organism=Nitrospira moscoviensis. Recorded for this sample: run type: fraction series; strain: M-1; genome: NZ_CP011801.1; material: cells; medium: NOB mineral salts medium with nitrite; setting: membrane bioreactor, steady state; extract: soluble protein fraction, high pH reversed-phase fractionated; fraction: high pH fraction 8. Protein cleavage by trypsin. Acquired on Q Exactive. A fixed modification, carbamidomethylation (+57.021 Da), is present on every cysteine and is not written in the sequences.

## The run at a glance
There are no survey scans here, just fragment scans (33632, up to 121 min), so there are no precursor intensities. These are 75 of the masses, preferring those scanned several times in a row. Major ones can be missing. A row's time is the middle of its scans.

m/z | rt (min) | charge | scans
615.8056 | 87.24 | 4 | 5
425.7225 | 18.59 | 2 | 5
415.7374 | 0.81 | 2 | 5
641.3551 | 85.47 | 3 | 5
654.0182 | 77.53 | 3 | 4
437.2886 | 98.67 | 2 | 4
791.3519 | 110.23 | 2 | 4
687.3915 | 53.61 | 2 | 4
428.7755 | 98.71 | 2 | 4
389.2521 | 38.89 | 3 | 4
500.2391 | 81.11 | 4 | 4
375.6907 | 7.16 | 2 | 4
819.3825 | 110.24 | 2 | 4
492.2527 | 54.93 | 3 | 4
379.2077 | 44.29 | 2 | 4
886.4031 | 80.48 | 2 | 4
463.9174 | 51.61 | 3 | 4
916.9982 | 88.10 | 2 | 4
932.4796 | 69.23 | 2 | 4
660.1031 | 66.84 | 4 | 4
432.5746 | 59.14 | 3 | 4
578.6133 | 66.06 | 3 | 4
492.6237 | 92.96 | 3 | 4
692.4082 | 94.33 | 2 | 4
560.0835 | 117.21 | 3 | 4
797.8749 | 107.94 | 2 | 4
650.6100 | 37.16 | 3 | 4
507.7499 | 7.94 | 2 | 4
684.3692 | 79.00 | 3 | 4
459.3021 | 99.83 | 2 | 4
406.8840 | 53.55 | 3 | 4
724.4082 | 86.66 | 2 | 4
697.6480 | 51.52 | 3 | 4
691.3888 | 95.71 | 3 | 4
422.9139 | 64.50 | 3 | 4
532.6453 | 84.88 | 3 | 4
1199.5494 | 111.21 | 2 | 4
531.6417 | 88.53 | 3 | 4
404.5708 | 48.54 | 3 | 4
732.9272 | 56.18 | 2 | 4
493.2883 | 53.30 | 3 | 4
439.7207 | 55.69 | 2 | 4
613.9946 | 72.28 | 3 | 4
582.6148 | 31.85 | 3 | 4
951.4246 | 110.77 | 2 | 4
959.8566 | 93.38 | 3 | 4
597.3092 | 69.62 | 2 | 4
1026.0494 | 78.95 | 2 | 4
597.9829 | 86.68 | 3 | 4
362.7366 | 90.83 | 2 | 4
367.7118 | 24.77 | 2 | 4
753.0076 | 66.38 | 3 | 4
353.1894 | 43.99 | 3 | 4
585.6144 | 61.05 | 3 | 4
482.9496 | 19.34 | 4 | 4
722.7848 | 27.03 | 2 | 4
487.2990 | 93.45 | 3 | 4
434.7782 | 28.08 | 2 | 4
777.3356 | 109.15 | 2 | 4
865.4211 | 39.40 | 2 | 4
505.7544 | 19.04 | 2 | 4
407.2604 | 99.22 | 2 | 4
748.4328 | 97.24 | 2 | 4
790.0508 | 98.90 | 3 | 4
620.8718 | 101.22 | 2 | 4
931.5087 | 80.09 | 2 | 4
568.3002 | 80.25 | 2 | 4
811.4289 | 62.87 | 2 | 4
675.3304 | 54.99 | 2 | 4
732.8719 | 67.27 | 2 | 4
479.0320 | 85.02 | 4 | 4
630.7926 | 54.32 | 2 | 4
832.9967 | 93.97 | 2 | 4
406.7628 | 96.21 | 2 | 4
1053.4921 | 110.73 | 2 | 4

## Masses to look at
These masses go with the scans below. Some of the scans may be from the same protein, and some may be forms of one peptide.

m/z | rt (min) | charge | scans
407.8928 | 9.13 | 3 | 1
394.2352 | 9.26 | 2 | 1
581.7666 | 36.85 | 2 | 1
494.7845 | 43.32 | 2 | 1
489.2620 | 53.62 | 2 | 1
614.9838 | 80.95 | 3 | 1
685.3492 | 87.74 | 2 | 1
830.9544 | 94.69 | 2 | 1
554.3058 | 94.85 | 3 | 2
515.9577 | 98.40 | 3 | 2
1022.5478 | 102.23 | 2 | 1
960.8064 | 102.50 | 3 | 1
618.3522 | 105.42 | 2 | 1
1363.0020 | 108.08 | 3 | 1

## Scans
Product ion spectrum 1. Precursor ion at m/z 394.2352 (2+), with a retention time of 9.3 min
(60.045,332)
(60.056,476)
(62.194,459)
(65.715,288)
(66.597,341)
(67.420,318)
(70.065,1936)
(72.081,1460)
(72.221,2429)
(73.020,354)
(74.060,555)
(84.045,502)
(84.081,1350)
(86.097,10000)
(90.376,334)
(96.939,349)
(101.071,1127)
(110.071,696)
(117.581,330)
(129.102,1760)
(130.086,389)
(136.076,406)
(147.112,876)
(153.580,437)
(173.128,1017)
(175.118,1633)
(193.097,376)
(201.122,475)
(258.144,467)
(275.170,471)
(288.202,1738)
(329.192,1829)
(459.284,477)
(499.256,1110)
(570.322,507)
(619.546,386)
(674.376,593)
Call: LSQALQK (fairly confident, 90%)
Fragment ions: 147.112 (y1) | 275.170 (y2) | 674.376 (y6) | 201.122 (b2) | 129.102 (y1-H2O) | 130.086 (y1-NH3) | 258.144 (y2-NH3) | 570.322 (y5-NH3) | 173.128 (a2) | 60.045 (imm S) | 84.045 (imm Q-NH3) | 84.081 (imm K-NH3) | 86.097 (imm L/I) | 101.071 (imm Q)

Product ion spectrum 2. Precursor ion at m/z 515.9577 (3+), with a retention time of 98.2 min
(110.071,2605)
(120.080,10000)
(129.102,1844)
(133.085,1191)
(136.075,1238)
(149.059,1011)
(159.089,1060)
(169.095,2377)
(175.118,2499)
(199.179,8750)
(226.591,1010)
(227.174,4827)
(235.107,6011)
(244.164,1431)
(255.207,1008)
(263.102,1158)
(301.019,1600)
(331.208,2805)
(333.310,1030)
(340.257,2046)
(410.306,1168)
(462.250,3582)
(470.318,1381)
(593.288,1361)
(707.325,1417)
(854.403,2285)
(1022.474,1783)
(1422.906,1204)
Call: LILIAPAFNMMGVR (confident, 99%)
Fragment ions: 175.118 (y1) | 331.208 (y3) | 462.250 (y4) | 593.288 (y5) | 707.325 (y6) | 854.403 (y7) | 1022.474 (y9) | 227.174 (b2) | 340.257 (b3) | 199.179 (a2) | 169.095 (int. AP) | 120.080 (imm F)

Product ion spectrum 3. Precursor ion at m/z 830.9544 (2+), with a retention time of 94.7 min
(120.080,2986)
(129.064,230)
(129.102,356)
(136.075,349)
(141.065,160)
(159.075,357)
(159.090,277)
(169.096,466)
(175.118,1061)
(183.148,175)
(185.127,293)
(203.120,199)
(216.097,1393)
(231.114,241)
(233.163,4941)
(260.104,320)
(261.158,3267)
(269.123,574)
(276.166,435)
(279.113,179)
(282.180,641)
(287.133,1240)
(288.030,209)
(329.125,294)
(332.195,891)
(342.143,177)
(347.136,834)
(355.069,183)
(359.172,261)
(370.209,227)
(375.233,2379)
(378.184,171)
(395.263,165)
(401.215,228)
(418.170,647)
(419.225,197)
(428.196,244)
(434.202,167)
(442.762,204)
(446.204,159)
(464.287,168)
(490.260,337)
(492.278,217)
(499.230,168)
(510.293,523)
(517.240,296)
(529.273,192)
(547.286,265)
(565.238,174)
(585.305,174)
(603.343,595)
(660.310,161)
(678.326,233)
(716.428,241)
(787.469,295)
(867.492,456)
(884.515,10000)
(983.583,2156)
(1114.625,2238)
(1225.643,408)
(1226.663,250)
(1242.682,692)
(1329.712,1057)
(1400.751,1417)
Call: FIASQMVPAILDVTR (confident, 99%)
Fragment ions: 175.118 (y1) | 276.166 (y2) | 375.233 (y3) | 490.260 (y4) | 603.343 (y5) | 716.428 (y6) | 787.469 (y7) | 884.515 (y8) | 442.762 (y8++) | 983.583 (y9) | 1114.625 (y10) | 1242.682 (y11) | 1329.712 (y12) | 1400.751 (y13) | 261.158 (b2) | 332.195 (b3) | 419.225 (b4) | 547.286 (b5) | 678.326 (b6) | 867.492 (y8-NH3) | 401.215 (b4-H2O) | 529.273 (b5-H2O) | 660.310 (b6-H2O) | 233.163 (a2) | 141.065 (int. AS-H2O) | 159.075 (int. AS) | 169.096 (int. PA) | 185.127 (int. IA) | 203.120 (int. MV-CO) | 216.097 (int. SQ) | 231.114 (int. MV) | 260.104 (int. QM) | 269.123 (int. ASQ-H2O) | 282.180 (int. PAI) | 287.133 (int. ASQ) | 329.125 (int. SQM-H2O) | 347.136 (int. SQM) | 359.172 (int. QMV) | 395.263 (int. PAIL) | 418.170 (int. ASQM) | 446.204 (int. SQMV) | 510.293 (int. PAILD) | 120.080 (imm F)

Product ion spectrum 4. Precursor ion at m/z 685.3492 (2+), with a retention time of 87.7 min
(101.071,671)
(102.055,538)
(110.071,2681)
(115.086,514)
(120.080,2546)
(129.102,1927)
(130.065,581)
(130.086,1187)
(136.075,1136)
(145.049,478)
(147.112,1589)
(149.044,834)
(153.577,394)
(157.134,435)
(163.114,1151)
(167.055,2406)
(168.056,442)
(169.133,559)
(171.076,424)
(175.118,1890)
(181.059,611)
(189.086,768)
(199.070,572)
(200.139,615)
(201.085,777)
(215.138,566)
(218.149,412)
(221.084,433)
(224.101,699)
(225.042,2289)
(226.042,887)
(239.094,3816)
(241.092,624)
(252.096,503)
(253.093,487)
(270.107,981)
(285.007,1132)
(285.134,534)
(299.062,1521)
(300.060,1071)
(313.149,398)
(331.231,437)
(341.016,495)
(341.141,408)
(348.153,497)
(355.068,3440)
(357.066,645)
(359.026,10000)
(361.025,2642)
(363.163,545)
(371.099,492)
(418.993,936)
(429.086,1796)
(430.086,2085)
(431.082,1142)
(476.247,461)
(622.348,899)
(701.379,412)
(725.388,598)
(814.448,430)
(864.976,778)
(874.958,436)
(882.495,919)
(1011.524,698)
Call: ESAAEFLYQAIK (leaning, 65%)
Fragment ions: 147.112 (y1) | 331.231 (y3) | 622.348 (y5) | 882.495 (y7) | 129.102 (y1-H2O) | 130.086 (y1-NH3) | 199.070 (b2-H2O) | 270.107 (b3-H2O) | 341.141 (b4-H2O) | 102.055 (a1) | 189.086 (a2) | 101.071 (imm Q) | 120.080 (imm F) | 136.075 (imm Y)

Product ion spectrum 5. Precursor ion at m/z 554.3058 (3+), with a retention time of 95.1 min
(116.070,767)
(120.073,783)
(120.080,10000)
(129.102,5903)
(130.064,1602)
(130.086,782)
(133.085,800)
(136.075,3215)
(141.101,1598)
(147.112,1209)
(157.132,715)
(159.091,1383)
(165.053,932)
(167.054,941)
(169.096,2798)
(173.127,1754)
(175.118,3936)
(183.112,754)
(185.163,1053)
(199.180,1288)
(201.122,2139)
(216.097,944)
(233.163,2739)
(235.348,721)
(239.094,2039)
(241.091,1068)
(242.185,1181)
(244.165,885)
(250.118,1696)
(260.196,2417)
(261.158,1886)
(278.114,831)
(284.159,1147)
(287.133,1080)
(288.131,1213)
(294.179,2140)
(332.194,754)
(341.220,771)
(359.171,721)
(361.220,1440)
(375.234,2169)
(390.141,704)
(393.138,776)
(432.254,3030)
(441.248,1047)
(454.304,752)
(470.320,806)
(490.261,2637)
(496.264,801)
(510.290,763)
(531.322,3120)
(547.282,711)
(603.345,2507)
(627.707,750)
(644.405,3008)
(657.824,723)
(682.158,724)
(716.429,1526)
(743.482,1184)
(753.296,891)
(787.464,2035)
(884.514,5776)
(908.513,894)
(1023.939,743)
The same neutral mass as scan 3, at another charge and at about the same time. The peaks in common include scan 3's b5, y1, y3, y4, y5, y6, y7 and y8.
Call: FIASQMVPAILDVTR (confident, 99%)
Fragment ions: 175.118 (y1) | 375.234 (y3) | 490.261 (y4) | 603.345 (y5) | 716.429 (y6) | 787.464 (y7) | 884.514 (y8) | 261.158 (b2) | 332.194 (b3) | 547.282 (b5) | 233.163 (a2) | 287.133 (int. ASQ) | 359.171 (int. QMV) | 510.290 (int. PAILD) | 120.080 (imm F)
Another precursor seems to contribute: NYDFQTFVLVASVR (3+), giving 278.114 (b2) | 361.220 (y3) | 393.138 (b3) | 432.254 (y4) | 531.322 (y5) | 644.405 (y6)

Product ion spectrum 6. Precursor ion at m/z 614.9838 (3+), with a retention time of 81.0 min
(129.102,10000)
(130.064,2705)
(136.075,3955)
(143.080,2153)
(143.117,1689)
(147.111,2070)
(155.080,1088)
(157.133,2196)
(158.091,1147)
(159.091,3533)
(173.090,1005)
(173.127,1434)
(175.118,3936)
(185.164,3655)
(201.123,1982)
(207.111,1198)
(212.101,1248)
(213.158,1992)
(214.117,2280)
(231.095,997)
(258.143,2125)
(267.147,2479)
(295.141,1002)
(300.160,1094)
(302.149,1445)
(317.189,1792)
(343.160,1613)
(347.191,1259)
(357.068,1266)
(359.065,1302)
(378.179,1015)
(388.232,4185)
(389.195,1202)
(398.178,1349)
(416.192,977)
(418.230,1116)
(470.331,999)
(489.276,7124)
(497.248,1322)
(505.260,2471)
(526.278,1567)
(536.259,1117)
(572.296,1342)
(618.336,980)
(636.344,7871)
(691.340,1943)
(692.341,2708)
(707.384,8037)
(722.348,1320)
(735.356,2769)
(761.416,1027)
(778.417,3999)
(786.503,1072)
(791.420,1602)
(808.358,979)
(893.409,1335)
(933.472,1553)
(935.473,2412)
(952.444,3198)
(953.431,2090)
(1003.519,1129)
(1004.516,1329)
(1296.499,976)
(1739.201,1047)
Call: FKMESVTELAAFTAAAR (confident, 98%)
Fragment ions: 175.118 (y1) | 317.189 (y3) | 388.232 (y4) | 489.276 (y5) | 636.344 (y6) | 707.384 (y7) | 778.417 (y8) | 536.259 (b4) | 722.348 (b6) | 952.444 (b8) | 158.091 (y1-NH3) | 618.336 (y6-H2O) | 1003.519 (y10-NH3) | 389.195 (b3-H2O) | 214.117 (int. AAA) | 1004.516 (y10-NH3 isotope)
Another precursor seems to contribute: VLKPGGWVAAAVWSAAEK (3+), giving 147.111 (y1) | 213.158 (b2) | 347.191 (y3) | 418.230 (y4) | 505.260 (y5) | 691.340 (y6)

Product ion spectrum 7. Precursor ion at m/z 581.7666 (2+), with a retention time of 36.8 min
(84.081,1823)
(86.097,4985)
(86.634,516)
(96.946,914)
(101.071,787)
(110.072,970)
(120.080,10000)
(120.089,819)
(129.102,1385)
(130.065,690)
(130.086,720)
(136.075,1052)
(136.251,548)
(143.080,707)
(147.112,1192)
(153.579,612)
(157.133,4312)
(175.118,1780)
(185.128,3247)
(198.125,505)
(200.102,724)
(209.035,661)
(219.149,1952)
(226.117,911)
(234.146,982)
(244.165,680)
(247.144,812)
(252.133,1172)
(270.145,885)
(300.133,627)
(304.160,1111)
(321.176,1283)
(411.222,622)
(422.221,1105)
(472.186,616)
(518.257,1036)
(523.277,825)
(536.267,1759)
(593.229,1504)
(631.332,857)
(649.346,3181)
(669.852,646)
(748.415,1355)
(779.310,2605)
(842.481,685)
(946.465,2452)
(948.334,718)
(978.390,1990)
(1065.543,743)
Call: ALAQWCEER (confident, 99%)
Fragment ions: 175.118 (y1) | 304.160 (y2) | 593.229 (y4) | 779.310 (y5) | 185.128 (b2) | 157.133 (a2) | 86.097 (imm L/I) | 101.071 (imm Q)

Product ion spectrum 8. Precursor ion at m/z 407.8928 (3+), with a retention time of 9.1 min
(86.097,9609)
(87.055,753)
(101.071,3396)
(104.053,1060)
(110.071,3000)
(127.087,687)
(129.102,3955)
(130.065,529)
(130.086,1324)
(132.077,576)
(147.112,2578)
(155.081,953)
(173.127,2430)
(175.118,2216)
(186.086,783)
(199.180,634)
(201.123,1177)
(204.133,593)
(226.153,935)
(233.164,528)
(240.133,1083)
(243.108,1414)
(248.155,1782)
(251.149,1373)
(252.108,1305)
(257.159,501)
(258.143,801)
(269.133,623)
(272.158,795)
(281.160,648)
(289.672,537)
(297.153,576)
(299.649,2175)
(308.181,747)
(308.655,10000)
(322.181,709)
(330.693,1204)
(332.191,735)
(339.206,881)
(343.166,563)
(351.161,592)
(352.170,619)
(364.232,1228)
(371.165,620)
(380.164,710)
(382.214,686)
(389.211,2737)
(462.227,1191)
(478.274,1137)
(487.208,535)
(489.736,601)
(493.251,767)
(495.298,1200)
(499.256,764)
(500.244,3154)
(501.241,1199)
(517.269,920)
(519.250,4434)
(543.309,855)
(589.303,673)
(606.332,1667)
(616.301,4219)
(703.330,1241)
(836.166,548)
Call: LLHNQVQGGQK (confident, 98%)
Fragment ions: 147.112 (y1) | 332.191 (y3) | 389.211 (y4) | 517.269 (y5) | 364.232 (b3) | 478.274 (b4) | 606.332 (b5) | 129.102 (y1-H2O) | 130.086 (y1-NH3) | 257.159 (y2-H2O) | 258.143 (y2-NH3) | 500.244 (y5-NH3) | 489.736 (y9-NH3++) | 589.303 (b5-NH3) | 199.180 (a2) | 243.108 (int. QGG) | 371.165 (int. QGGQ) | 380.164 (int. HNQ) | 493.251 (int. LHNQ) | 86.097 (imm L/I) | 87.055 (imm N) | 101.071 (imm Q) | 110.071 (imm H)
Another precursor seems to contribute: ISPGTADR (2+), giving 175.118 (y1) | 201.123 (b2) | 462.227 (y4) | 519.250 (y5) | 616.301 (y6) | 703.330 (y7)

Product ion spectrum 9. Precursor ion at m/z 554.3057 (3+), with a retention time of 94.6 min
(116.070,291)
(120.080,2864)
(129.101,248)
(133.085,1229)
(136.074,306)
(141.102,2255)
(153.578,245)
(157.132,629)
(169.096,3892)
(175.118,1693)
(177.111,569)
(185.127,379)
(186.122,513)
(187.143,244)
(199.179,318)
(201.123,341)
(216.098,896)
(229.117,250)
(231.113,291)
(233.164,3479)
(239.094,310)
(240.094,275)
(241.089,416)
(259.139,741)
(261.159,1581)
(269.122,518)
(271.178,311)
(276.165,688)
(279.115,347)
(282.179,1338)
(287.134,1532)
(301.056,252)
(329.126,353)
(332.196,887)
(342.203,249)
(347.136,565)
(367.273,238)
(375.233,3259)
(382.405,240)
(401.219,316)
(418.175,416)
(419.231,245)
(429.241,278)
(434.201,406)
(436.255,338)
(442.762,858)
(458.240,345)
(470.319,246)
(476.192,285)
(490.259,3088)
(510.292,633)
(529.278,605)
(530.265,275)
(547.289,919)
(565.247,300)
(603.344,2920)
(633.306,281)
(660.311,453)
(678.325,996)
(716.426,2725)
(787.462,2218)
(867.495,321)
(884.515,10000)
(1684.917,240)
The same precursor as scan 5 and at about the same time. The peaks in common include scan 5's b5, y1, y3, y4, y5, y6, y7 and y8.
Call: FIASQMVPAILDVTR (confident, 99%)
Fragment ions: 175.118 (y1) | 276.165 (y2) | 375.233 (y3) | 490.259 (y4) | 603.344 (y5) | 716.426 (y6) | 787.462 (y7) | 884.515 (y8) | 442.762 (y8++) | 261.159 (b2) | 332.196 (b3) | 419.231 (b4) | 547.289 (b5) | 678.325 (b6) | 259.139 (y2-NH3) | 867.495 (y8-NH3) | 401.219 (b4-H2O) | 529.278 (b5-H2O) | 660.311 (b6-H2O) | 233.164 (a2) | 141.102 (int. PA-CO) | 157.132 (int. IA-CO) | 169.096 (int. PA) | 185.127 (int. IA) | 201.123 (int. VT) | 216.098 (int. SQ) | 229.117 (int. LD) | 231.113 (int. MV) | 269.122 (int. ASQ-H2O) | 282.179 (int. PAI) | 287.134 (int. ASQ) | 329.126 (int. SQM-H2O) | 342.203 (int. ILD) | 347.136 (int. SQM) | 418.175 (int. ASQM) | 510.292 (int. PAILD) | 120.080 (imm F)

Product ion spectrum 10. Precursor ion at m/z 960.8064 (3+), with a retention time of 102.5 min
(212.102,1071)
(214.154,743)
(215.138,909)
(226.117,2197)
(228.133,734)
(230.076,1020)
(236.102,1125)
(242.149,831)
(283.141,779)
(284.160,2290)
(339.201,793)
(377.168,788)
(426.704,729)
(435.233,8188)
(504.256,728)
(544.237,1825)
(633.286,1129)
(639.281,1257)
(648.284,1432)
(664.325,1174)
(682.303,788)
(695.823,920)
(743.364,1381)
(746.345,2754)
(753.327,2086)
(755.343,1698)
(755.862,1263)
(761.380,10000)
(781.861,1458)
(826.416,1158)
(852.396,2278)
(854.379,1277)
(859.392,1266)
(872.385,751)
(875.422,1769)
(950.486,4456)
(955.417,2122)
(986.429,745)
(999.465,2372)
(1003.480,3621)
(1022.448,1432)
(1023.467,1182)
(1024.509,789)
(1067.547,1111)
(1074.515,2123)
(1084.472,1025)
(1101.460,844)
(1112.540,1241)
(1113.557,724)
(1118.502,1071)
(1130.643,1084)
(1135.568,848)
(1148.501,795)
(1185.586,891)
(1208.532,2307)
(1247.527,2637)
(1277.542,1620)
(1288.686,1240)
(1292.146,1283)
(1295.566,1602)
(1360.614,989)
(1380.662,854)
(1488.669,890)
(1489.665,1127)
Call: EAFRPEEYWSITALLAGANPPSFDAK (fairly confident, 90%)
Fragment ions: 664.325 (y6) | 761.380 (y7) | 875.422 (y8) | 1003.480 (y10) | 1074.515 (y11) | 504.256 (b4) | 859.392 (b7) | 1022.448 (b8) | 1208.532 (b9) | 1295.566 (b10) | 648.284 (b10++) | 755.343 (b12++) | 743.364 (y7-H2O) | 1277.542 (b10-H2O) | 639.281 (b10-H2O++) | 695.823 (b11-H2O++) | 746.345 (b12-H2O++) | 781.861 (b13-H2O++) | 242.149 (int. LAG) | 283.141 (int. ANP) | 544.237 (int. PPSFD)

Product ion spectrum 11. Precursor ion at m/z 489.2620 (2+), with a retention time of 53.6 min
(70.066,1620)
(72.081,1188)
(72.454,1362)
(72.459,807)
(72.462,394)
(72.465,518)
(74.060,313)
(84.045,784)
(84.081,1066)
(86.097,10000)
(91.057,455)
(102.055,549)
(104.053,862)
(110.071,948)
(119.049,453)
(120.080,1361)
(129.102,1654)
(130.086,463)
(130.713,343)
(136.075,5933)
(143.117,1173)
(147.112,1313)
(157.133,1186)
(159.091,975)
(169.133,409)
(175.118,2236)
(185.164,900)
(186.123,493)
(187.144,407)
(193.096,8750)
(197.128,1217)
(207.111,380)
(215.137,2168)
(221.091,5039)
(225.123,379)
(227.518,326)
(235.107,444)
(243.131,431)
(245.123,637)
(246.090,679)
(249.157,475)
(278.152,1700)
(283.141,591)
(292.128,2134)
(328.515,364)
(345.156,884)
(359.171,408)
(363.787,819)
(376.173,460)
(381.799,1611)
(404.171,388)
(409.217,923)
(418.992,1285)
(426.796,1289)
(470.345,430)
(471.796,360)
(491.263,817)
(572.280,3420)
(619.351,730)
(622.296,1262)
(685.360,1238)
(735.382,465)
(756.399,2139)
Call: ELLMNVMK (confident, 98%)
Fragment ions: 147.112 (y1) | 278.152 (y2) | 491.263 (y4) | 622.296 (y5) | 735.382 (y6) | 243.131 (b2) | 129.102 (y1-H2O) | 130.086 (y1-NH3) | 225.123 (b2-H2O) | 102.055 (a1) | 215.137 (a2) | 345.156 (int. MNV) | 359.171 (int. LMN) | 72.081 (imm V) | 84.045 (imm E-H2O) | 84.081 (imm K-NH3) | 86.097 (imm L/I) | 104.053 (imm M)
Another precursor seems to contribute: GYALYFSR (2+), giving 175.118 (y1) | 221.091 (b2) | 292.128 (b3) | 409.217 (y3) | 572.280 (y4) | 685.360 (y5) | 756.399 (y6)

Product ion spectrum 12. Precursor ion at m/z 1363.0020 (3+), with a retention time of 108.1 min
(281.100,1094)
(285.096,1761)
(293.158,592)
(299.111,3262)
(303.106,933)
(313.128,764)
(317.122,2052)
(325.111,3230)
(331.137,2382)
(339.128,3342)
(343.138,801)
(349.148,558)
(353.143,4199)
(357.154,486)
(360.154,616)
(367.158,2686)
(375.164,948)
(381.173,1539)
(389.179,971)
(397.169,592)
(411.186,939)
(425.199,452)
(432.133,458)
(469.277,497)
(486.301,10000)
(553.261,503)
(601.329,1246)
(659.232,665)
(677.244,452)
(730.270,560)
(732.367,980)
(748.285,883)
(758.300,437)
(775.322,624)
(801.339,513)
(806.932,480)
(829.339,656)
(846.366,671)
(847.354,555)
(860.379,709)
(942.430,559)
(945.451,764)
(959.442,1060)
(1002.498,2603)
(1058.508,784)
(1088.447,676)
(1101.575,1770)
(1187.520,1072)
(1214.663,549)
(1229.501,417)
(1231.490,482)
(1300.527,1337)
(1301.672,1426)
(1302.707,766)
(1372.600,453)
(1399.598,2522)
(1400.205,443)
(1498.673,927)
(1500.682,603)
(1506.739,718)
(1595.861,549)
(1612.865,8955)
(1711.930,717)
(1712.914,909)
Call: unidentified

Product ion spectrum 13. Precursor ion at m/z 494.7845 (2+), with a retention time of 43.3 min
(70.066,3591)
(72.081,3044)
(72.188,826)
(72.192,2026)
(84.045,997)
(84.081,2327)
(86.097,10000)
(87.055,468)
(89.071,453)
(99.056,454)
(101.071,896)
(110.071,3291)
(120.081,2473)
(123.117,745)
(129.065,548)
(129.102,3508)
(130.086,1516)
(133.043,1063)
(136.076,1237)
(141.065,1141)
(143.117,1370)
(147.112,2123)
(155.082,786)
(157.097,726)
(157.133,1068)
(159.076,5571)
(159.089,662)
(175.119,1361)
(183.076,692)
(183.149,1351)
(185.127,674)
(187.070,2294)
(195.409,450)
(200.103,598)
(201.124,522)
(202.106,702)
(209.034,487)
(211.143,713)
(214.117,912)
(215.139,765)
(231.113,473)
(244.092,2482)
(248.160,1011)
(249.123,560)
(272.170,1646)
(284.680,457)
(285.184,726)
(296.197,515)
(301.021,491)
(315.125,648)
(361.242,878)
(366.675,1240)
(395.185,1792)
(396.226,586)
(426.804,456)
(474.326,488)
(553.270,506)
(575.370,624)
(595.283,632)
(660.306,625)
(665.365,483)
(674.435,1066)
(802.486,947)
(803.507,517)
Call: DAGAVTLLTK (confident, 99%)
Fragment ions: 147.112 (y1) | 248.160 (y2) | 361.242 (y3) | 474.326 (y4) | 575.370 (y5) | 674.435 (y6) | 802.486 (y8) | 187.070 (b2) | 244.092 (b3) | 315.125 (b4) | 129.102 (y1-H2O) | 130.086 (y1-NH3) | 159.076 (a2) | 200.103 (int. AGA) | 72.081 (imm V) | 84.081 (imm K-NH3) | 86.097 (imm L/I)

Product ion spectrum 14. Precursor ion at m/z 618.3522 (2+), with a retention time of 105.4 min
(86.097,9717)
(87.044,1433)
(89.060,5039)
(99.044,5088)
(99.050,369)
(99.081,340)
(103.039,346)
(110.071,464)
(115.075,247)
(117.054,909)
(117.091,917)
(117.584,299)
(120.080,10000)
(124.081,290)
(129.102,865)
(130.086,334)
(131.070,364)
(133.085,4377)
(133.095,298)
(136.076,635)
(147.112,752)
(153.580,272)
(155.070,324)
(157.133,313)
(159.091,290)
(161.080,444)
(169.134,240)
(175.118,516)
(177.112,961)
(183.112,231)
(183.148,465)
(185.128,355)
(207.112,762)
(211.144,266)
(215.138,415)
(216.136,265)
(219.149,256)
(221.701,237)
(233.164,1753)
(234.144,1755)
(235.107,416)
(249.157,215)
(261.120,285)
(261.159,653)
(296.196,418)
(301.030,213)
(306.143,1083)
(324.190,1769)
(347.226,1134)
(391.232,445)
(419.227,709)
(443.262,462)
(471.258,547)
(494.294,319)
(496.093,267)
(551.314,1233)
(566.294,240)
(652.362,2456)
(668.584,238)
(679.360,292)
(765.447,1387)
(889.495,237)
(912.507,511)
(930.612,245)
Call: (pyro)-QVLFITGFLSK (confident, 99%)
Fragment ions: 147.112 (y1) | 234.144 (y2) | 347.226 (y3) | 494.294 (y4) | 551.314 (y5) | 652.362 (y6) | 765.447 (y7) | 912.507 (y8) | 324.190 (b3) | 471.258 (b4) | 129.102 (y1-H2O) | 130.086 (y1-NH3) | 216.136 (y2-H2O) | 183.112 (a2) | 296.196 (a3) | 443.262 (a4) | 215.138 (int. IT) | 233.164 (int. LF-CO) | 261.159 (int. LF) | 306.143 (int. TGF) | 419.227 (int. FITG) | 86.097 (imm L/I) | 120.080 (imm F)

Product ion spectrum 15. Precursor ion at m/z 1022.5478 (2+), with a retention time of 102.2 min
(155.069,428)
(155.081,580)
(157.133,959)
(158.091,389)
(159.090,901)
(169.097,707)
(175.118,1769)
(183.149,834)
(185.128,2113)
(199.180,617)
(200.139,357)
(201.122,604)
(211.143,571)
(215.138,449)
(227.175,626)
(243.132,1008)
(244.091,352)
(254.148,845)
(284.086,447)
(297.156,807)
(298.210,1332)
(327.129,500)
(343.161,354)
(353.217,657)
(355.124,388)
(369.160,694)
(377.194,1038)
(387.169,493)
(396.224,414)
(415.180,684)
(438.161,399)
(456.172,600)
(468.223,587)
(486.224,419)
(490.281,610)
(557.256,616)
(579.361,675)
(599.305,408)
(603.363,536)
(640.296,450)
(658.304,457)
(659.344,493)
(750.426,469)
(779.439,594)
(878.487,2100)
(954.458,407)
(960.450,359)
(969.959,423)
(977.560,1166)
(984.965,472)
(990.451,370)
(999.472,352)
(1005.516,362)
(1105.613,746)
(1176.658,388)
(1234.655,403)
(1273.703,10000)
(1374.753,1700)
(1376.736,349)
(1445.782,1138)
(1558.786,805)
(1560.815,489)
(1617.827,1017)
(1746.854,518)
Call: ALIEGDATPAQVGAFLIAMR (confident, 99%)
Fragment ions: 175.118 (y1) | 377.194 (y3) | 490.281 (y4) | 603.363 (y5) | 750.426 (y6) | 878.487 (y8) | 977.560 (y9) | 1105.613 (y10) | 1176.658 (y11) | 1273.703 (y12) | 1374.753 (y13) | 1445.782 (y14) | 1560.815 (y15) | 1617.827 (y16) | 1746.854 (y17) | 185.128 (b2) | 298.210 (b3) | 599.305 (b6) | 158.091 (y1-NH3) | 157.133 (a2) | 169.097 (int. PA) | 199.180 (int. LI-CO) | 215.138 (int. IE-CO) | 227.175 (int. LI) | 243.132 (int. IE) | 244.091 (int. GDA) | 297.156 (int. PAQ) | 396.224 (int. PAQV) | 415.180 (int. IEGD)

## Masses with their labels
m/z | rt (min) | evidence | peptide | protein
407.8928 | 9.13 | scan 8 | LLHNQVQGGQK | trpD
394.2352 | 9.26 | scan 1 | LSQALQK | Oxygen sensor histidine kinase NreB (A0A0K2GDD9)
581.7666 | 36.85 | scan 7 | ALAQWCEER | Serine aminopeptidase S33 domain-containing protein (A0A0K2GKR5)
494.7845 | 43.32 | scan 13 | DAGAVTLLTK | Oxygen sensor histidine kinase NreB (A0A0K2GDD9)
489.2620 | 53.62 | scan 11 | ELLMNVMK | Oxygen sensor histidine kinase NreB (A0A0K2GDD9)
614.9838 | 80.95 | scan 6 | FKMESVTELAAFTAAAR | trpD
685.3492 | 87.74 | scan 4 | ESAAEFLYQAIK (uncertain) | Oxygen sensor histidine kinase NreB (A0A0K2GDD9), if the peptide is right
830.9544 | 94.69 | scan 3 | FIASQMVPAILDVTR | topA
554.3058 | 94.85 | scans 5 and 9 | FIASQMVPAILDVTR | topA
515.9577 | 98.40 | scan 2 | LILIAPAFNMMGVR | Serine aminopeptidase S33 domain-containing protein (A0A0K2GKR5)
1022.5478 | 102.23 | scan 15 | ALIEGDATPAQVGAFLIAMR | trpD
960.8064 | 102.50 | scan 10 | EAFRPEEYWSITALLAGANPPSFDAK | topA
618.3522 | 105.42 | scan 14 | (pyro)-QVLFITGFLSK | Serine aminopeptidase S33 domain-containing protein (A0A0K2GKR5)
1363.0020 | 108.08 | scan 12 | unlabelled | -

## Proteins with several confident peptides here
- Scans 1, 11 and 13: 3 peptides of Oxygen sensor histidine kinase NreB (NITMOv2_2552, A0A0K2GDD9). These scans cover residues 313-319, 403-410 and 623-632 of its 665 residues. Scan 4 may belong here too.
- Scans 2, 7 and 14: 3 peptides of Serine aminopeptidase S33 domain-containing protein (NITMOv2_4849, A0A0K2GKR5). These scans cover residues 28-38, 46-54 and 123-136 of its 250 residues.
- Scans 3, 5, 9 and 10: 2 peptides of DNA topoisomerase 1 (topA, A0A0K2G8P4). These scans cover residues 189-214 and 385-399 of its 780 residues.
- Scans 6, 8 and 15: 3 peptides of Anthranilate phosphoribosyltransferase (trpD, A0A0K2G7C8). These scans cover residues 31-67 and 286-296 of its 346 residues.